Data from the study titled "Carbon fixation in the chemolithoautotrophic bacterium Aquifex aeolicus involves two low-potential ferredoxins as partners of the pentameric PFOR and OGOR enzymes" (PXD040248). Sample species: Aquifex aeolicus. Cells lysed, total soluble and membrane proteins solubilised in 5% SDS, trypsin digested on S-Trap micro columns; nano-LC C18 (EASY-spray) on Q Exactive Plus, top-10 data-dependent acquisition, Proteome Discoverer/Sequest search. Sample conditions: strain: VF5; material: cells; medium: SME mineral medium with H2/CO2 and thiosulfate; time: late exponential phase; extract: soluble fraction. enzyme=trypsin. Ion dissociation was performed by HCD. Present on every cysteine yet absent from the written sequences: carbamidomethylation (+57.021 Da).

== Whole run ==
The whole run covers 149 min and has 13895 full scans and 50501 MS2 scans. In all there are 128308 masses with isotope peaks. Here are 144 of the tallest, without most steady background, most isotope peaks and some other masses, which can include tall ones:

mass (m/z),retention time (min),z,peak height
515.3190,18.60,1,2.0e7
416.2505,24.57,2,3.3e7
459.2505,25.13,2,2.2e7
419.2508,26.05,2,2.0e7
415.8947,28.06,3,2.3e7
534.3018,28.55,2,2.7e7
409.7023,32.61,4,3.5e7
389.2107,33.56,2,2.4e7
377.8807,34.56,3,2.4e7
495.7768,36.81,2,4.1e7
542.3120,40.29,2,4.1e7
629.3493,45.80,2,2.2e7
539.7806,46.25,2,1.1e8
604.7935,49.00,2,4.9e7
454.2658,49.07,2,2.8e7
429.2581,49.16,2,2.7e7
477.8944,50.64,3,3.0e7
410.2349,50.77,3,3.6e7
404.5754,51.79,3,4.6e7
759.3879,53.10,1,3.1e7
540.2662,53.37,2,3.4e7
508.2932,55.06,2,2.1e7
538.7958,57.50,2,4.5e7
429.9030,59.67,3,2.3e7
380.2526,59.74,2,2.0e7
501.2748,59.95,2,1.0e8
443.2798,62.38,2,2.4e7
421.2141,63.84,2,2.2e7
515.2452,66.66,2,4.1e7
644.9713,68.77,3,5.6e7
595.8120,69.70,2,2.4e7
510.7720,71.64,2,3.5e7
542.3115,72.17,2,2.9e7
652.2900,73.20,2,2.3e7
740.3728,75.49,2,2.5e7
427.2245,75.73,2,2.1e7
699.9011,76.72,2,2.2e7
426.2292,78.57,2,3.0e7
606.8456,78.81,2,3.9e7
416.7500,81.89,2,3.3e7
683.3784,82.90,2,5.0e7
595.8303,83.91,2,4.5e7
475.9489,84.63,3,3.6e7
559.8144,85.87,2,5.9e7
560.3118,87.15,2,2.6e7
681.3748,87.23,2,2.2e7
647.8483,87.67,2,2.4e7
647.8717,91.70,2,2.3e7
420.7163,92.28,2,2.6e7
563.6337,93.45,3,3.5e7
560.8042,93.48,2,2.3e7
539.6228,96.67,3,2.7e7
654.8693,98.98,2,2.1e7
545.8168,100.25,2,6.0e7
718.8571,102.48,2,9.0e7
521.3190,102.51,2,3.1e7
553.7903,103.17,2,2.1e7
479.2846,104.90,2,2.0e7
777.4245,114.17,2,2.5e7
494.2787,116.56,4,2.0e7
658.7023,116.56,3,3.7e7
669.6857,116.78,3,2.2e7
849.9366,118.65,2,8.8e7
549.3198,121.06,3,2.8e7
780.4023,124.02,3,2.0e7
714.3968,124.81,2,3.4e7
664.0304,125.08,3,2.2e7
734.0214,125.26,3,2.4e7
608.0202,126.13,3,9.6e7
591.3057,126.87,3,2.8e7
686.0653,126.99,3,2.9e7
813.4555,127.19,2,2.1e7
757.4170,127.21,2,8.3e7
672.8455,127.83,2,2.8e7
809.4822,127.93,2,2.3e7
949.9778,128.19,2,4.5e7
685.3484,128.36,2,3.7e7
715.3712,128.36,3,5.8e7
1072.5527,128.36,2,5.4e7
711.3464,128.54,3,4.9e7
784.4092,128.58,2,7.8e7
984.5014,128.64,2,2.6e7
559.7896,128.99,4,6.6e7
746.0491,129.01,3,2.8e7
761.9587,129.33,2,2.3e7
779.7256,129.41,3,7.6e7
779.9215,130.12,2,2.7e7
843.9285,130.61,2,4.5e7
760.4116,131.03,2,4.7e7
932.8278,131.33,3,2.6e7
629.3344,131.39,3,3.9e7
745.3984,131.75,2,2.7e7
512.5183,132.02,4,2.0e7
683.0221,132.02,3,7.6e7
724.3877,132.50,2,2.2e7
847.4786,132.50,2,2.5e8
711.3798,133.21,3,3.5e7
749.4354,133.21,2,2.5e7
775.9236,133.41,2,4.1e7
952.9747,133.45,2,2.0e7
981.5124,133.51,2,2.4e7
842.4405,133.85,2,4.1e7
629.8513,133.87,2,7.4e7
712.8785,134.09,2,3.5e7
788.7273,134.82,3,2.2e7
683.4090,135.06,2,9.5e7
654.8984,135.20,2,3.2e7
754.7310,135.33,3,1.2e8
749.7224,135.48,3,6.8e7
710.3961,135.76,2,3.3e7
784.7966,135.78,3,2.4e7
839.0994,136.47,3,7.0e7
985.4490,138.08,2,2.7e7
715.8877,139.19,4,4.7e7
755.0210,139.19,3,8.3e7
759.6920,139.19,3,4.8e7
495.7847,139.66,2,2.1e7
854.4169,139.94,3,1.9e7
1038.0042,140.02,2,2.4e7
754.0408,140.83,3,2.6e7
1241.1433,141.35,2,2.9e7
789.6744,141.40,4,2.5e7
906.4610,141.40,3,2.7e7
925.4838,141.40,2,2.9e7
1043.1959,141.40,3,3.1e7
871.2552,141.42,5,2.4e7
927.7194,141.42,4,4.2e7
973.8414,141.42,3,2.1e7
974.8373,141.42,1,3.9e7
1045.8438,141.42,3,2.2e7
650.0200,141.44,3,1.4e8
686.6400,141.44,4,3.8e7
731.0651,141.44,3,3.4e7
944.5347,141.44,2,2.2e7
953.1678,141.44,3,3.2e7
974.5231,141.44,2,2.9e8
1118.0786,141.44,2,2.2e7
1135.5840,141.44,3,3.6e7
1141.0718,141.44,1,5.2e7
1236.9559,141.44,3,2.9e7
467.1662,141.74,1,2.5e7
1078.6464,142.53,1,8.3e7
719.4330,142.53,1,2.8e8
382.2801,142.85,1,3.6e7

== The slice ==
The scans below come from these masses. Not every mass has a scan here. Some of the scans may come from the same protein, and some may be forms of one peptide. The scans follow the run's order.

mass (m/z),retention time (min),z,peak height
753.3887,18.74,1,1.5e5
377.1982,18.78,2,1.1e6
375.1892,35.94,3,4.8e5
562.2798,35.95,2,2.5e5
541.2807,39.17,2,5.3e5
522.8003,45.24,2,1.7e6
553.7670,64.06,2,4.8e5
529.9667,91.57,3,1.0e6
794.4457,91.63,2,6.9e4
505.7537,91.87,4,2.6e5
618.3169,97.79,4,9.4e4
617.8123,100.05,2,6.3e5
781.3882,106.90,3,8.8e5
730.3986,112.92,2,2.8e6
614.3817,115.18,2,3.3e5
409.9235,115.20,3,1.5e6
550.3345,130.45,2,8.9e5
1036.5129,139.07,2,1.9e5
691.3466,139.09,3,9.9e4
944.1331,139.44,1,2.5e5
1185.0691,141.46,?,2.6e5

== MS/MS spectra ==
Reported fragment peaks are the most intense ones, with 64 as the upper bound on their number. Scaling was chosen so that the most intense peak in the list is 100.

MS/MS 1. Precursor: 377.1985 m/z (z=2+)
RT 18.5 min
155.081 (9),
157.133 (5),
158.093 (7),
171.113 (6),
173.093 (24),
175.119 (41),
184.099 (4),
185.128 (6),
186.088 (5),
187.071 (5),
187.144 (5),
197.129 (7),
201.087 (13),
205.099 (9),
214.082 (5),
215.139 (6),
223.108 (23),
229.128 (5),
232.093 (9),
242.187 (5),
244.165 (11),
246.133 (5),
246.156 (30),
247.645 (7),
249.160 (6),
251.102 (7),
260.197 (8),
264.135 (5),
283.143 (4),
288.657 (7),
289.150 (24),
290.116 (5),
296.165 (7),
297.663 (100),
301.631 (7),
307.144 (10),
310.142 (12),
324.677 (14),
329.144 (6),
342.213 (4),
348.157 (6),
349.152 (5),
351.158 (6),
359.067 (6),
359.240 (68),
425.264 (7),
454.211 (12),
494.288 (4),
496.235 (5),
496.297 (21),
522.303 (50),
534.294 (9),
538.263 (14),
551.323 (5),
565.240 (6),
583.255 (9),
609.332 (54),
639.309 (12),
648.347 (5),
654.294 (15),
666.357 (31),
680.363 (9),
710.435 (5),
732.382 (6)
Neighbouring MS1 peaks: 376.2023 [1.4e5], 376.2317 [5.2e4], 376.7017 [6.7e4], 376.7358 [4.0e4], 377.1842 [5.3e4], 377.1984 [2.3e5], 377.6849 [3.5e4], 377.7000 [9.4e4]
Candidates, best first:
- SGSYLAR - confident
From: S-adenosylmethionine synthase (metK, O67222)
Annotated peaks: {"y1-NH3": 158.093, "y1": 175.119, "b3-H2O": 214.082, "y2-NH3": 229.128, "b3": 232.093, "y2": 246.156, "y5-H2O++": 296.165, "y6-H2O++": 324.677, "y3-NH3": 342.213, "y3": 359.240, "y4": 522.303, "y5": 609.332, "y6-H2O": 648.347, "y6": 666.357}

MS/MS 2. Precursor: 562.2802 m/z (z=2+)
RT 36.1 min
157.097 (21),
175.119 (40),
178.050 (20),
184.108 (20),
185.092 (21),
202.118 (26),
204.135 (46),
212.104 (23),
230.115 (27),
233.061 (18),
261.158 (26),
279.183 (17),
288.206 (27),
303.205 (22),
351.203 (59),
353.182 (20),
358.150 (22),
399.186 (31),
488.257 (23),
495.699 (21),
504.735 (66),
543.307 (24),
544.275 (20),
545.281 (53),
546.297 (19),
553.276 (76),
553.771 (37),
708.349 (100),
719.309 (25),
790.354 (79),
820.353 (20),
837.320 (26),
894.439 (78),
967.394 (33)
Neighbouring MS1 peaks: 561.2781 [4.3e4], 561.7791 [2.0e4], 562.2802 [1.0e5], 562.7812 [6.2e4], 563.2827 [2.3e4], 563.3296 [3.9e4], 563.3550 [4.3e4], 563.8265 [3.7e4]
Candidates, best first:
- QTSVYGHFGK - confident
From: S-adenosylmethionine synthase (metK, O67222)
Annotated peaks: {"a2": 202.118, "y2": 204.135, "b2-H2O": 212.104, "b2": 230.115, "y3": 351.203, "internal YGH": 358.150, "b4-NH3": 399.186, "y4": 488.257, "y5": 545.281, "p-H2O++": 553.276, "p-NH3++": 553.771, "y6": 708.349, "y8": 894.439}

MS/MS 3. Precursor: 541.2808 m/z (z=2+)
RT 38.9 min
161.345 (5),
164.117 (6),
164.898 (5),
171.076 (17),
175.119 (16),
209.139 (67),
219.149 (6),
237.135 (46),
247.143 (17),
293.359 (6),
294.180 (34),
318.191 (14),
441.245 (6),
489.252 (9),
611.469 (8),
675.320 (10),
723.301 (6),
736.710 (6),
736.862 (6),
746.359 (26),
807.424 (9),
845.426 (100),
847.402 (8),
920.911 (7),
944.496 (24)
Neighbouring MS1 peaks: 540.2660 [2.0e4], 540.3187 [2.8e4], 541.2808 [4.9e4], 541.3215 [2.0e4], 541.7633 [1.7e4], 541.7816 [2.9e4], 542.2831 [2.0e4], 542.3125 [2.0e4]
Candidates, best first:
- HVVAGGWAER - confident
From: S-adenosylmethionine synthase (metK, O67222)
Annotated peaks: {"y1": 175.119, "a2": 209.139, "b2": 237.135, "b3-H2O": 318.191, "y6": 675.320, "y7": 746.359, "y8": 845.426, "y9": 944.496}

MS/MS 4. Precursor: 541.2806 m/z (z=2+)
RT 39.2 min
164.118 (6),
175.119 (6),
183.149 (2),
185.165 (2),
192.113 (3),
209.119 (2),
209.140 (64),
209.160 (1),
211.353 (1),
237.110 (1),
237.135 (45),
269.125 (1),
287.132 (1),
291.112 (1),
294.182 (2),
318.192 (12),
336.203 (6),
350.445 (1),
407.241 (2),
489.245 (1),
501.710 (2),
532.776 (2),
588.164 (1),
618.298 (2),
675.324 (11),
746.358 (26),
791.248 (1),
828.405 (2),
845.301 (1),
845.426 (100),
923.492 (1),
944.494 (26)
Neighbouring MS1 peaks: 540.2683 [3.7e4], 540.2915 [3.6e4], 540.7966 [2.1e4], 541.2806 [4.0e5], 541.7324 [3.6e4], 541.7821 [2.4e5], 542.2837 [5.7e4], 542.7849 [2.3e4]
Same precursor as scan 3 and at about the same time. The peaks in common include scan 3's b2, y1, y6, y7, y8 and y9.
Candidates, best first:
- HVVAGGWAER - confident
From: S-adenosylmethionine synthase (metK, O67222)
Annotated peaks: {"y1": 175.119, "a2": 209.140, "b2": 237.135, "y2-NH3": 287.132, "b3-H2O": 318.192, "b3": 336.203, "b4": 407.241, "y5": 618.298, "y6": 675.324, "y7": 746.358, "y8-NH3": 828.405, "y8": 845.426, "y9": 944.494}

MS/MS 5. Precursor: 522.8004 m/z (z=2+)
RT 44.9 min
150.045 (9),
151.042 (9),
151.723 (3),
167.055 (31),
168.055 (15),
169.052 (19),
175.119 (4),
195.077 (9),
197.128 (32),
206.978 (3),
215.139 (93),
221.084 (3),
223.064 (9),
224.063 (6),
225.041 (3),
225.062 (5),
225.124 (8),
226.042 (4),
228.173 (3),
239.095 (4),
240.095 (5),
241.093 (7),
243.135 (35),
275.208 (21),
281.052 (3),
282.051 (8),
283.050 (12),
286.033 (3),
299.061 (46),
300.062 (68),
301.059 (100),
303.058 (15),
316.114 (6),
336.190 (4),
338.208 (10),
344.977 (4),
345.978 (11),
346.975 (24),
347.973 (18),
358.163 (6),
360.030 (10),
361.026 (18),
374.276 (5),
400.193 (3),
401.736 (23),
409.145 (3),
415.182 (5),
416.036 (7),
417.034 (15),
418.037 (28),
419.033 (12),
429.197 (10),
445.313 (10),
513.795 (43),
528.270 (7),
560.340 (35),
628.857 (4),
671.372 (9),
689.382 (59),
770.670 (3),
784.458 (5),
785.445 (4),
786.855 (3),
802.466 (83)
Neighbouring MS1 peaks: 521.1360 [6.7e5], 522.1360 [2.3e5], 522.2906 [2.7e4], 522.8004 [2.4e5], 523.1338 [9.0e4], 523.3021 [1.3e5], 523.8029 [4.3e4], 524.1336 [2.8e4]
Candidates, best first:
- EILEDAVKK - confident
From: S-adenosylmethionine synthase (metK, O67222)
Annotated peaks: {"a2": 215.139, "b2-H2O": 225.124, "internal VK": 228.173, "b2": 243.135, "y2": 275.208, "internal EDA": 316.114, "y6-H2O++": 336.190, "b3-H2O": 338.208, "internal LED": 358.163, "y3": 374.276, "y7++": 401.736, "internal EDAV": 415.182, "internal LEDA": 429.197, "y4": 445.313, "p-H2O++": 513.795, "y5": 560.340, "y6-H2O": 671.372, "y6": 689.382, "y7-H2O": 784.458, "y7-NH3": 785.445, "y7": 802.466}

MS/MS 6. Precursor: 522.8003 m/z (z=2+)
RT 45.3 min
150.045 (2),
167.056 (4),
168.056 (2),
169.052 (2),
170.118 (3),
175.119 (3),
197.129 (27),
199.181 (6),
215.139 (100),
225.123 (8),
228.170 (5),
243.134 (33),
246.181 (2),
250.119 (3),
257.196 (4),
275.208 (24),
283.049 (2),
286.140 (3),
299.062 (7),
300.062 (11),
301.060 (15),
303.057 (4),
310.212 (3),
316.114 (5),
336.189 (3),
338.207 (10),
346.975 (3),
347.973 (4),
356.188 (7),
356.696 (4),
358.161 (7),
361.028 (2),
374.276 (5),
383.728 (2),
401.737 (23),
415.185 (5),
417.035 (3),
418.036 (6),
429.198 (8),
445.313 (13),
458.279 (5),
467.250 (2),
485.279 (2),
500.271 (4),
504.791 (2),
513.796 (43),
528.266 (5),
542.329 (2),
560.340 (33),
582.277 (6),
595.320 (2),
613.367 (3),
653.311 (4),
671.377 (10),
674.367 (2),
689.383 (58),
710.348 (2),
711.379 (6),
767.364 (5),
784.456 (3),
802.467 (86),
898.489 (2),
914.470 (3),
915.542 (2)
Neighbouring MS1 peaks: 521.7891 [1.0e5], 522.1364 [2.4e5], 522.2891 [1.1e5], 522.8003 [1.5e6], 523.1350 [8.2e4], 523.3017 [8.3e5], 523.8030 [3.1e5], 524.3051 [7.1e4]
The same precursor as scan 5 and at about the same time. Shared peaks include that scan's b2, y2, y3, y4, y5, y6, y7 and y7++.
Candidates, best first:
- EILEDAVKK - confident
From: S-adenosylmethionine synthase (metK, O67222)
Annotated peaks: {"a2": 215.139, "b2-H2O": 225.123, "internal VK": 228.170, "b2": 243.134, "y2-H2O": 257.196, "y2": 275.208, "internal DAV": 286.140, "internal EDA": 316.114, "y6-H2O++": 336.189, "b3-H2O": 338.207, "internal LED": 358.161, "y3": 374.276, "y7++": 401.737, "internal EDAV": 415.185, "internal LEDA": 429.198, "y4": 445.313, "y8++": 458.279, "b4-H2O": 467.250, "p-H2O++": 513.796, "y5-H2O": 542.329, "y5": 560.340, "b5-H2O": 582.277, "b6-H2O": 653.311, "y6-H2O": 671.377, "y6": 689.383, "y7-H2O": 784.456, "y7": 802.467, "b8": 898.489}

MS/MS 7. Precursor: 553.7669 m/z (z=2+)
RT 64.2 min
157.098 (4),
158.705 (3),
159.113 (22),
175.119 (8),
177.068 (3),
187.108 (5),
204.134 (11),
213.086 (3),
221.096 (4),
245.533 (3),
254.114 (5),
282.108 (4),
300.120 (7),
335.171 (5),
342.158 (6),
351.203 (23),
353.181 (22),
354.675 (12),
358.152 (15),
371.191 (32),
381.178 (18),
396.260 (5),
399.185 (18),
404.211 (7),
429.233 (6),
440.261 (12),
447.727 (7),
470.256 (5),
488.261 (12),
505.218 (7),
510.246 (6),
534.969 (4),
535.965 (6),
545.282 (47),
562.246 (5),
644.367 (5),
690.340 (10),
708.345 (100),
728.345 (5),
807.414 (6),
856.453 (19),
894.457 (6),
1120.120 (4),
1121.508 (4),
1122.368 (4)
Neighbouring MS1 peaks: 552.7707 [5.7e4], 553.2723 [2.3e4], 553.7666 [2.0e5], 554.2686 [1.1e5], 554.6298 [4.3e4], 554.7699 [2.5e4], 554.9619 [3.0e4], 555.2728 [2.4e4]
Compared with scan 2, the neutral mass is about 17.03 Da lighter. Recurring here: scan 2's y2, y3, y4, y5 and y6. Moved by the same mass: scan 2's b2 to 213.086.
Candidates, best first:
- (pyro)-QTSVYGHFGK - confident
From: S-adenosylmethionine synthase (metK, O67222)
Annotated peaks: {"y2-NH3": 187.108, "y2": 204.134, "b2": 213.086, "b3-H2O": 282.108, "b3": 300.120, "internal GHF": 342.158, "y3": 351.203, "y6++": 354.675, "internal YGH": 358.152, "a4": 371.191, "b4-H2O": 381.178, "b4": 399.185, "y7++": 404.211, "y8++": 447.727, "y4": 488.261, "internal YGHF": 505.218, "y5": 545.282, "b5": 562.246, "y6": 708.345, "y7": 807.414}

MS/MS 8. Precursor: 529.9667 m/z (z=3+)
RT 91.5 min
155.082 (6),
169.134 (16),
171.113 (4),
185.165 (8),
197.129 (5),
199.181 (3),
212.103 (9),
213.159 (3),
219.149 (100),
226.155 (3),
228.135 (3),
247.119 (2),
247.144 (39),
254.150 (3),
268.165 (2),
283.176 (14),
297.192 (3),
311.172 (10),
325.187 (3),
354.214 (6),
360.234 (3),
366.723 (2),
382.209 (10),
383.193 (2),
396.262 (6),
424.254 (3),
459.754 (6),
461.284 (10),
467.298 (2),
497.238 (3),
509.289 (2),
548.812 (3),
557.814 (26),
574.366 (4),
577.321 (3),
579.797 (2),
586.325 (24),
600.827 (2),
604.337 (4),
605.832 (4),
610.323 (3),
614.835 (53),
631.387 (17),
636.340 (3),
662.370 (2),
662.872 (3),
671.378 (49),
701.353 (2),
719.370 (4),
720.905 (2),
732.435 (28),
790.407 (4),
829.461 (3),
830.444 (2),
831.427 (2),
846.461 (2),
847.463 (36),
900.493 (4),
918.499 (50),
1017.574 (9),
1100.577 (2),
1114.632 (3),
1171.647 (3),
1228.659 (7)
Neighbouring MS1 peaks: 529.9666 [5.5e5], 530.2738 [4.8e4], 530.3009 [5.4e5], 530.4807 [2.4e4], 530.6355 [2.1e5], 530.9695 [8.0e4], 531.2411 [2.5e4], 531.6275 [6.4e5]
Candidates, best first:
- FVIGGPVADTGLTGRK - confident
From: S-adenosylmethionine synthase (metK, O67222)
Annotated peaks: {"internal GP": 155.082, "internal PV-CO": 169.134, "internal IG": 171.113, "internal VI-CO": 185.165, "internal PV": 197.129, "internal GGP": 212.103, "internal VI": 213.159, "a2": 219.149, "internal IGG": 228.135, "b2": 247.144, "internal GPV": 254.150, "internal PVA": 268.165, "internal GGPV": 311.172, "internal IGGP": 325.187, "y7++": 366.723, "internal PVAD": 383.193, "y9++": 459.754, "y4": 461.284, "y10++": 509.289, "y11-H2O++": 548.812, "y11++": 557.814, "y5": 574.366, "y12-H2O++": 577.321, "y12++": 586.325, "y13-H2O++": 605.832, "y13++": 614.835, "y6": 631.387, "y14-H2O++": 662.370, "y14-H2O++ M+1": 662.872, "y14++": 671.378, "y15++": 720.905, "y7": 732.435, "y8-H2O": 829.461, "y8-NH3": 830.444, "y8": 847.463, "y9-H2O": 900.493, "y9": 918.499, "y10": 1017.574, "y11": 1114.632, "y12": 1171.647, "b13": 1228.659}

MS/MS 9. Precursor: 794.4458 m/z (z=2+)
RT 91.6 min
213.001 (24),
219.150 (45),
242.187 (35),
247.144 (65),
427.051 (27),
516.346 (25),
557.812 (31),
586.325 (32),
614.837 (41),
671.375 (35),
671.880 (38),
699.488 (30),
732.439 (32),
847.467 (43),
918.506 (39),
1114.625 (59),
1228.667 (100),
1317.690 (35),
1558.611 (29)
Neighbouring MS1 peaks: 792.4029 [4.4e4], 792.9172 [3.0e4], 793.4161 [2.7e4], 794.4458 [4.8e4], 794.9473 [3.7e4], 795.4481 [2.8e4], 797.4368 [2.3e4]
The same neutral mass as scan 8, at another charge and at about the same time. Recurring here: scan 8's y7, y8, y9, y11, y11++, y12++, y13++ and y14++.
Candidates, best first:
- FVIGGPVADTGLTGRK - confident
From: S-adenosylmethionine synthase (metK, O67222)
Annotated peaks: {"a2": 219.150, "b2": 247.144, "y11++": 557.812, "y12++": 586.325, "y13++": 614.837, "y14++": 671.375, "y14++ M+1": 671.880, "y7": 732.439, "y8": 847.467, "y9": 918.506, "y11": 1114.625, "b13": 1228.667}

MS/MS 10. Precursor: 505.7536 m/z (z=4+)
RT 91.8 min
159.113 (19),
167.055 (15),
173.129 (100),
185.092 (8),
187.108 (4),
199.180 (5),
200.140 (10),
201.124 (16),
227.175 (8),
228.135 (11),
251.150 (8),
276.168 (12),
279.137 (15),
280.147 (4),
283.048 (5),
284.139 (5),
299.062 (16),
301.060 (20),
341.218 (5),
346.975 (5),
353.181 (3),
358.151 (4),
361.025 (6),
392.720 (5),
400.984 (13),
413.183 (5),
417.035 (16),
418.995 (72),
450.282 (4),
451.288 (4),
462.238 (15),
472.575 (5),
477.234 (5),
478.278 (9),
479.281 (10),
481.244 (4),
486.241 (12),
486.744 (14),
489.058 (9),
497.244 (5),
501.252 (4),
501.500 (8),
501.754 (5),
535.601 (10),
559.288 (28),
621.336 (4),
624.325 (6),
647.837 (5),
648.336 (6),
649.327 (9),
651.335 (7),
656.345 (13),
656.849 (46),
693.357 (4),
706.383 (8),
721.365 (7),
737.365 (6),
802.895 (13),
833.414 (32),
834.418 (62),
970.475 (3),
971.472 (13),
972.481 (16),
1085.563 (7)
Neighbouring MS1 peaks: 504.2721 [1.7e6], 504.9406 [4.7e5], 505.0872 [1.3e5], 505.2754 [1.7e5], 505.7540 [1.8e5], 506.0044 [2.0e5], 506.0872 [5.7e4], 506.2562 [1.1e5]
Candidates, best first:
- QTSVYGHFGKENLPWEK - fairly confident
From: S-adenosylmethionine synthase (metK, O67222)
Annotated peaks: {"y4++": 280.147, "y3": 462.238, "y12+++": 481.244, "p-H2O++++": 501.252, "p-NH3++++": 501.500, "p-NH3++++ M+1": 501.754, "y13+++": 535.601, "y4": 559.288, "y10++": 624.325, "y12++": 721.365, "y13++": 802.895}

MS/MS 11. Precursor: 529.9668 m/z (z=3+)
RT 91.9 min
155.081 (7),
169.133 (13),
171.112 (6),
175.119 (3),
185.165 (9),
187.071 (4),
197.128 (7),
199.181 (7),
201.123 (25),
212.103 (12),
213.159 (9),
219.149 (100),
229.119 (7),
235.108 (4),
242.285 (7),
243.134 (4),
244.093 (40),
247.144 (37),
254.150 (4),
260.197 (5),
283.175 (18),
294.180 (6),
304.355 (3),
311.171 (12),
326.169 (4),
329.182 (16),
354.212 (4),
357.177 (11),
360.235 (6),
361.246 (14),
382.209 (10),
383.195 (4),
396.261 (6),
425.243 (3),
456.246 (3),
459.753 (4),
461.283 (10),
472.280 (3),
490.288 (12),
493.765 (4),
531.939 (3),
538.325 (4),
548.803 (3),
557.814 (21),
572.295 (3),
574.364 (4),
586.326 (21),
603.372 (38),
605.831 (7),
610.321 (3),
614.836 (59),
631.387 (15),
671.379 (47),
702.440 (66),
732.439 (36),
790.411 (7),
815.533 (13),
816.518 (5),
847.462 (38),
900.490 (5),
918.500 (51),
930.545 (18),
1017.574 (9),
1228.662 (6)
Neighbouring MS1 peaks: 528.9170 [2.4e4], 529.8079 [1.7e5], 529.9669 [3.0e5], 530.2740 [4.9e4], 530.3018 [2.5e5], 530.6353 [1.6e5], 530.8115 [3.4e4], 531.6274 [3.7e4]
The same precursor as scan 8 and at about the same time. Recurring here: scan 8's y8, y9, y9++, y10, y11++, y12++, y13++ and y14++.
Candidates, best first:
- FVIGGPVADTGLTGRK - confident
From: S-adenosylmethionine synthase (metK, O67222)
Annotated peaks: {"internal GP": 155.081, "internal PV-CO": 169.133, "internal IG": 171.112, "internal VI-CO": 185.165, "internal AD": 187.071, "internal PV": 197.128, "internal GGP": 212.103, "internal VI": 213.159, "a2": 219.149, "b2": 247.144, "internal GPV": 254.150, "internal GGPV": 311.171, "internal GLTG": 329.182, "internal PVAD": 383.195, "y9++": 459.753, "y4": 461.283, "y11-H2O++": 548.803, "y11++": 557.814, "y5": 574.364, "y12++": 586.326, "y13-H2O++": 605.831, "y13++": 614.836, "y6": 631.387, "y14++": 671.379, "y7": 732.439, "y8": 847.462, "y9-H2O": 900.490, "y9": 918.500, "y10": 1017.574, "b13": 1228.662}
Probably co-isolated: GADLVIETLK (2+), giving b3 244.093, y2 260.197, b4 357.177, y3 361.246, b5 456.246, y4 490.288, y5 603.372, y6 702.440, y8 930.545

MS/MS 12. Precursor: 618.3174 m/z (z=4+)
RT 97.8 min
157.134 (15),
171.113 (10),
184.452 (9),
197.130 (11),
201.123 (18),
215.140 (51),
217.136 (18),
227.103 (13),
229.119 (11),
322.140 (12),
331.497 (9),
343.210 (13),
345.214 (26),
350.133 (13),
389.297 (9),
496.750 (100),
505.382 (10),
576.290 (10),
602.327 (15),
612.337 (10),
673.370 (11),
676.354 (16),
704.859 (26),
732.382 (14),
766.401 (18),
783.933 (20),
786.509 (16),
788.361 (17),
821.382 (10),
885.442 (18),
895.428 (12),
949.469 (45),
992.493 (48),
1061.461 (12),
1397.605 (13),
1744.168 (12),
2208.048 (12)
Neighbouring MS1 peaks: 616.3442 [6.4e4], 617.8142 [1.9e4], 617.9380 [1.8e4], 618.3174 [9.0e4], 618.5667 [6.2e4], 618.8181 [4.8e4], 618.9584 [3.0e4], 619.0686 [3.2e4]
Candidates, best first:
- KIVSDAYGDIGLSGGSAFSGKDPTK - fairly confident
From: S-adenosylmethionine synthase (metK, O67222)
Annotated peaks: {"y3": 345.214, "y12++": 576.290, "y14++": 676.354, "y15++": 704.859, "y7": 732.382, "b9": 949.469}

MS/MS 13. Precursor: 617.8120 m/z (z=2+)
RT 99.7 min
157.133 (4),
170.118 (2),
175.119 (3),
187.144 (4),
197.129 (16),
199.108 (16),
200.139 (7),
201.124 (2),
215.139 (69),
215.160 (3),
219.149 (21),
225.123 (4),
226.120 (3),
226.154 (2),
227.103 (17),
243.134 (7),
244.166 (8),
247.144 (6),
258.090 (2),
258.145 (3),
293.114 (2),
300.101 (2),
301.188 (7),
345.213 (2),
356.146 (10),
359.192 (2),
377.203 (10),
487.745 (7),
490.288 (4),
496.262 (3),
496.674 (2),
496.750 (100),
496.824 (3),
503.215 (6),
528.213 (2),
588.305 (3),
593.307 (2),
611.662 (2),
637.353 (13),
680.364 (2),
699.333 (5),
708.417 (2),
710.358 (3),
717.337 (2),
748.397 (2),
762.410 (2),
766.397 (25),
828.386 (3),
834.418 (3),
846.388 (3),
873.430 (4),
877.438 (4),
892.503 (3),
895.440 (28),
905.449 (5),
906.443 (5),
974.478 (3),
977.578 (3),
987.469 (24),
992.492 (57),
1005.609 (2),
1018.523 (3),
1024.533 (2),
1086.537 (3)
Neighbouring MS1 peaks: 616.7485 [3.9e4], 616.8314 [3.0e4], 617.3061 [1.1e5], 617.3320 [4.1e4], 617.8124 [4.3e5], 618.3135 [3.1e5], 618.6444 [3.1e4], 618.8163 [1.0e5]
Candidates, best first:
- EIPEEFLTEK - confident
From: S-adenosylmethionine synthase (metK, O67222)
Annotated peaks: {"internal PE-CO": 199.108, "a2": 215.139, "b2-H2O": 225.123, "internal PE": 227.103, "b2": 243.134, "y2-H2O": 258.145, "internal PEE": 356.146, "y3-H2O": 359.192, "y3": 377.203, "y8-H2O++": 487.745, "y4": 490.288, "y8++": 496.750, "internal PEEF": 503.215, "y5": 637.353, "y6": 766.397, "y7-H2O": 877.438, "y7": 895.440, "y8-H2O": 974.478, "y8": 992.492}

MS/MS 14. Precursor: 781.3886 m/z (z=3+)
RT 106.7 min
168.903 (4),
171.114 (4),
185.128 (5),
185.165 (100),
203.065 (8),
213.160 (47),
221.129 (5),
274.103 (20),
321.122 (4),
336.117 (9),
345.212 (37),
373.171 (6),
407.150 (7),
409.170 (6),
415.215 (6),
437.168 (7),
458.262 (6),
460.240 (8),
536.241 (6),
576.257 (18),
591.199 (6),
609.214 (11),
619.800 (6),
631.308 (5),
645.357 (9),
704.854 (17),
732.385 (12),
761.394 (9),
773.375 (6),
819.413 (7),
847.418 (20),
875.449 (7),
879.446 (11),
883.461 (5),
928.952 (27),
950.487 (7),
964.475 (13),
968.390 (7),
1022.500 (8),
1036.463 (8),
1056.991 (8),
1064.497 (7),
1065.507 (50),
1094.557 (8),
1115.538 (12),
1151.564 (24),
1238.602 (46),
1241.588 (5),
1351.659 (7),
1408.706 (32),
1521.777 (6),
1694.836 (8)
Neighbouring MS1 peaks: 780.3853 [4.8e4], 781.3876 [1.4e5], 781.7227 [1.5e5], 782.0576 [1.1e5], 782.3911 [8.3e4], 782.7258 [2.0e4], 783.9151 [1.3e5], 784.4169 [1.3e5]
Compared with scan 12, the neutral mass is about 128.10 Da lighter. Recurring here: scan 12's y3, y7 and y15++.
Candidates, best first:
- IVSDAYGDIGLSGGSAFSGKDPTK - confident
From: S-adenosylmethionine synthase (metK, O67222)
Annotated peaks: {"internal IG": 171.114, "a2": 185.165, "internal SD": 203.065, "b2": 213.160, "internal SDA": 274.103, "internal YGD": 336.117, "y3": 345.212, "internal VSDA": 373.171, "b4": 415.215, "internal SDAY": 437.168, "y4": 460.240, "y13++": 619.800, "b6-H2O": 631.308, "y6": 645.357, "y15++": 704.854, "y7": 732.385, "y16++": 761.394, "y18++": 847.418, "y8": 879.446, "y19++": 928.952, "y9": 950.487, "y20++": 964.475, "y22-NH3++": 1056.991, "y22++": 1065.507, "y11": 1094.557, "y12": 1151.564, "y13": 1238.602, "y14": 1351.659, "y15": 1408.706, "y16": 1521.777}

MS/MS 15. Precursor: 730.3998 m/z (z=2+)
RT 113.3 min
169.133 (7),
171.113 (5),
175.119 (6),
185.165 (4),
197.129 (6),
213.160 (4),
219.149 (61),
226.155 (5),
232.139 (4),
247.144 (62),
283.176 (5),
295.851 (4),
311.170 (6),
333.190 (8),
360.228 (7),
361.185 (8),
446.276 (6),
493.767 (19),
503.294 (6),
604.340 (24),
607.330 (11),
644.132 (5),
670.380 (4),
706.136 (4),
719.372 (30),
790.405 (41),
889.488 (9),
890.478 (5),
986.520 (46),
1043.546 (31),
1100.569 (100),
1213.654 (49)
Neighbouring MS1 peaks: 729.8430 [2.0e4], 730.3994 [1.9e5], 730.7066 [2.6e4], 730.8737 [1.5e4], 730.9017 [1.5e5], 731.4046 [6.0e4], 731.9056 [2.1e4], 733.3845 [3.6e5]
Against scan 9, the neutral mass is about 128.09 Da lighter. Recurring here: that scan's b2. Shifted by that mass, divided by the ion's charge: scan 9's y7 to 604.340 (y6 here), y8 to 719.372 (y7 here), y9 to 790.405 (y8 here), y11 to 986.520 (y10 here), y11++ to 493.767 (y10++ here).
Candidates, best first:
- FVIGGPVADTGLTGR - confident
From: S-adenosylmethionine synthase (metK, O67222)
Annotated peaks: {"internal PV-CO": 169.133, "internal IG": 171.113, "y1": 175.119, "internal VI-CO": 185.165, "internal PV": 197.129, "internal VI": 213.160, "a2": 219.149, "y2": 232.139, "b2": 247.144, "internal GGPV": 311.170, "y3": 333.190, "b3": 360.228, "y4": 446.276, "y10++": 493.767, "y5": 503.294, "y6": 604.340, "y13++": 607.330, "y7": 719.372, "y8": 790.405, "y10": 986.520, "y11": 1043.546, "y12": 1100.569, "y13": 1213.654}

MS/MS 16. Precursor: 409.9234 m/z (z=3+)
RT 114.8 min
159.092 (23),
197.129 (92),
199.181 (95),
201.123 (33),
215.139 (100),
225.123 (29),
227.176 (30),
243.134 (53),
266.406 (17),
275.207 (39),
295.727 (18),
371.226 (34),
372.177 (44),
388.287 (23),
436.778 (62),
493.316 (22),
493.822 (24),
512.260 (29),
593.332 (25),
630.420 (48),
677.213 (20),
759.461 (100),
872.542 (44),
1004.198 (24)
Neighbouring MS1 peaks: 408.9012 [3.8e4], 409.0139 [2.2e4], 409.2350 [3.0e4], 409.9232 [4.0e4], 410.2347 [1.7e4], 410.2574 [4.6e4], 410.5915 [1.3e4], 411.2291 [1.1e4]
Candidates, best first:
- ELIIEEIIKK - confident
From: S-adenosylmethionine synthase (metK, O67222)
Annotated peaks: {"internal LI-CO": 199.181, "a2": 215.139, "b2-H2O": 225.123, "internal LI": 227.176, "b2": 243.134, "y2": 275.207, "y6-H2O++": 371.226, "internal IEE": 372.177, "y3": 388.287, "y7++": 436.778, "y8++": 493.316, "y8++ M+1": 493.822, "y5": 630.420, "y6": 759.461, "y7": 872.542}

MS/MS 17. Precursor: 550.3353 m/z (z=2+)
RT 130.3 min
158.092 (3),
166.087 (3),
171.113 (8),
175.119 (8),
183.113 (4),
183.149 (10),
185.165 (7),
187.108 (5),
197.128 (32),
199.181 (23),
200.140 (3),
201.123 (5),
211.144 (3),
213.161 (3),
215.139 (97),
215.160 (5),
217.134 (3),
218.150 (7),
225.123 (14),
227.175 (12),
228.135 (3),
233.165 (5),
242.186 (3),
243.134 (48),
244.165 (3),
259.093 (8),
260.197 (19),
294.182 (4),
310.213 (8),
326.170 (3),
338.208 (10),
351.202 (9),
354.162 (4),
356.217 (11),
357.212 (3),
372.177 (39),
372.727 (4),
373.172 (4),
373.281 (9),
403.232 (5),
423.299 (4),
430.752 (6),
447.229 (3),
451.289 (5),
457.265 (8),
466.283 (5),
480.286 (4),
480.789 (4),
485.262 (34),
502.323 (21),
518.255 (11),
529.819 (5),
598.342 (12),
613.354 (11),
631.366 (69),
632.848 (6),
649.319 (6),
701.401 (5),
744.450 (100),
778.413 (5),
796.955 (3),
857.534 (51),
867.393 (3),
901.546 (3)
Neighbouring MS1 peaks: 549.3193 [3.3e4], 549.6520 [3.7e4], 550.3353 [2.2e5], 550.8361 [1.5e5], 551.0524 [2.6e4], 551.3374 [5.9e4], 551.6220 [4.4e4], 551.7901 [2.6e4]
Compared with scan 16, the neutral mass is about 128.09 Da lighter. Shared peaks include scan 16's b2. Shifted by that mass, divided by the ion's charge: scan 16's y3 to 260.197 (y2 here), y5 to 502.323 (y4 here), y6 to 631.366 (y5 here), y7 to 744.450 (y6 here), y7++ to 372.727 (y6++ here).
Candidates, best first:
- ELIIEEIIK - confident
From: S-adenosylmethionine synthase (metK, O67222)
Annotated peaks: {"internal LI-CO": 199.181, "a2": 215.139, "b2-H2O": 225.123, "internal LI": 227.175, "y2-H2O": 242.186, "b2": 243.134, "internal EE": 259.093, "y2": 260.197, "b3-H2O": 338.208, "b3": 356.217, "internal IEE": 372.177, "y6++": 372.727, "y3": 373.281, "b4-H2O": 451.289, "internal IIEE": 485.262, "y4": 502.323, "b5": 598.342, "y5-H2O": 613.354, "y5": 631.366, "y6": 744.450, "y7": 857.534}

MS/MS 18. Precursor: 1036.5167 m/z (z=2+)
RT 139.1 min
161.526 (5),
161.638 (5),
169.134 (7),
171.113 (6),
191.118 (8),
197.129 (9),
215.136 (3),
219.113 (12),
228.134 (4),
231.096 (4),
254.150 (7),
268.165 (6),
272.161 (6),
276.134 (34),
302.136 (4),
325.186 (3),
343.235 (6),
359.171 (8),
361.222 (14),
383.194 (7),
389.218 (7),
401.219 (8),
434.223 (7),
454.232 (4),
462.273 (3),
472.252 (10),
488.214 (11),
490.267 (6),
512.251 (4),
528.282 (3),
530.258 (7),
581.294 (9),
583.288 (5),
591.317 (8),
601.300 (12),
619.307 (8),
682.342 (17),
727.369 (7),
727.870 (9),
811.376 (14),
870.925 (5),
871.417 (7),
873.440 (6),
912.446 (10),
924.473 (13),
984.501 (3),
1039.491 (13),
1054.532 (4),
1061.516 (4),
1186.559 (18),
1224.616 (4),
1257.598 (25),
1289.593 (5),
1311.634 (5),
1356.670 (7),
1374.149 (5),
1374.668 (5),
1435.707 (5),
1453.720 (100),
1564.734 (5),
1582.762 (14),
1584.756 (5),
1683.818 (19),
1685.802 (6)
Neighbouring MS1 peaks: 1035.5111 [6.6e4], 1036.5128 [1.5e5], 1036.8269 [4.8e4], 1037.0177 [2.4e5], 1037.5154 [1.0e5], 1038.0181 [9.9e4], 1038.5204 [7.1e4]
Candidates, best first:
- AFGLTEPVAFDIETFGTEK - confident
From: S-adenosylmethionine synthase (metK, O67222)
Annotated peaks: {"internal PV-CO": 169.134, "internal GL": 171.113, "a2": 191.118, "internal PV": 197.129, "b2": 219.113, "internal TE": 231.096, "internal GLT-H2O": 254.150, "internal PVA": 268.165, "internal GLT": 272.161, "b3": 276.134, "a4": 361.222, "b4": 389.218, "y4": 434.223, "a5": 462.273, "b5-H2O": 472.252, "b5": 490.267, "internal PVAFD": 530.258, "y5": 581.294, "a6": 591.317, "b6-H2O": 601.300, "b6": 619.307, "y6": 682.342, "y13++": 727.369, "y13++ M+1": 727.870, "y7": 811.376, "y8": 924.473, "y9": 1039.491, "y10": 1186.559, "y11": 1257.598, "y12": 1356.670, "y13-H2O": 1435.707, "y13": 1453.720, "y14-H2O": 1564.734, "y14": 1582.762, "y15": 1683.818}

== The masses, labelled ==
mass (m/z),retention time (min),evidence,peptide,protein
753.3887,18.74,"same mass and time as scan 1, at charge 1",SGSYLAR,metK
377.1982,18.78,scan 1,SGSYLAR,metK
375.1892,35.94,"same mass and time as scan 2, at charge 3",QTSVYGHFGK,metK
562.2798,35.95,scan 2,QTSVYGHFGK,metK
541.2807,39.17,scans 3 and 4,HVVAGGWAER,metK
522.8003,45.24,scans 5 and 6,EILEDAVKK,metK
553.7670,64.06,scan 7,(pyro)-QTSVYGHFGK,metK
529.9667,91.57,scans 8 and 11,FVIGGPVADTGLTGRK,metK
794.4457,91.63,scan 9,FVIGGPVADTGLTGRK,metK
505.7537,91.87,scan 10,QTSVYGHFGKENLPWEK,metK
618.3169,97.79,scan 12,KIVSDAYGDIGLSGGSAFSGKDPTK,metK
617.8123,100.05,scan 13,EIPEEFLTEK,metK
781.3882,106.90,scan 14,IVSDAYGDIGLSGGSAFSGKDPTK,metK
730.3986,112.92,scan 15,FVIGGPVADTGLTGR,metK
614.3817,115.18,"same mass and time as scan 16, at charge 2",ELIIEEIIKK,metK
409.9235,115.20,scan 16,ELIIEEIIKK,metK
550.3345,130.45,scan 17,ELIIEEIIK,metK
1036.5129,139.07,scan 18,AFGLTEPVAFDIETFGTEK,metK
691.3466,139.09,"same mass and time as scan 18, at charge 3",AFGLTEPVAFDIETFGTEK,metK
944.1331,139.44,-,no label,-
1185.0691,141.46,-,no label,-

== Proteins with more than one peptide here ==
- Scans 1, 2, 3, 4, 5, 6, 7, 8, 9, 10, 11, 12, 13, 14, 15, 16, 17 and 18: 13 peptides of S-adenosylmethionine synthase (metK, O67222). These scans cover residues 195-214, 225-264, 268-274, 279-288, 296-314, 318-326 and 348-364 of its 376 residues.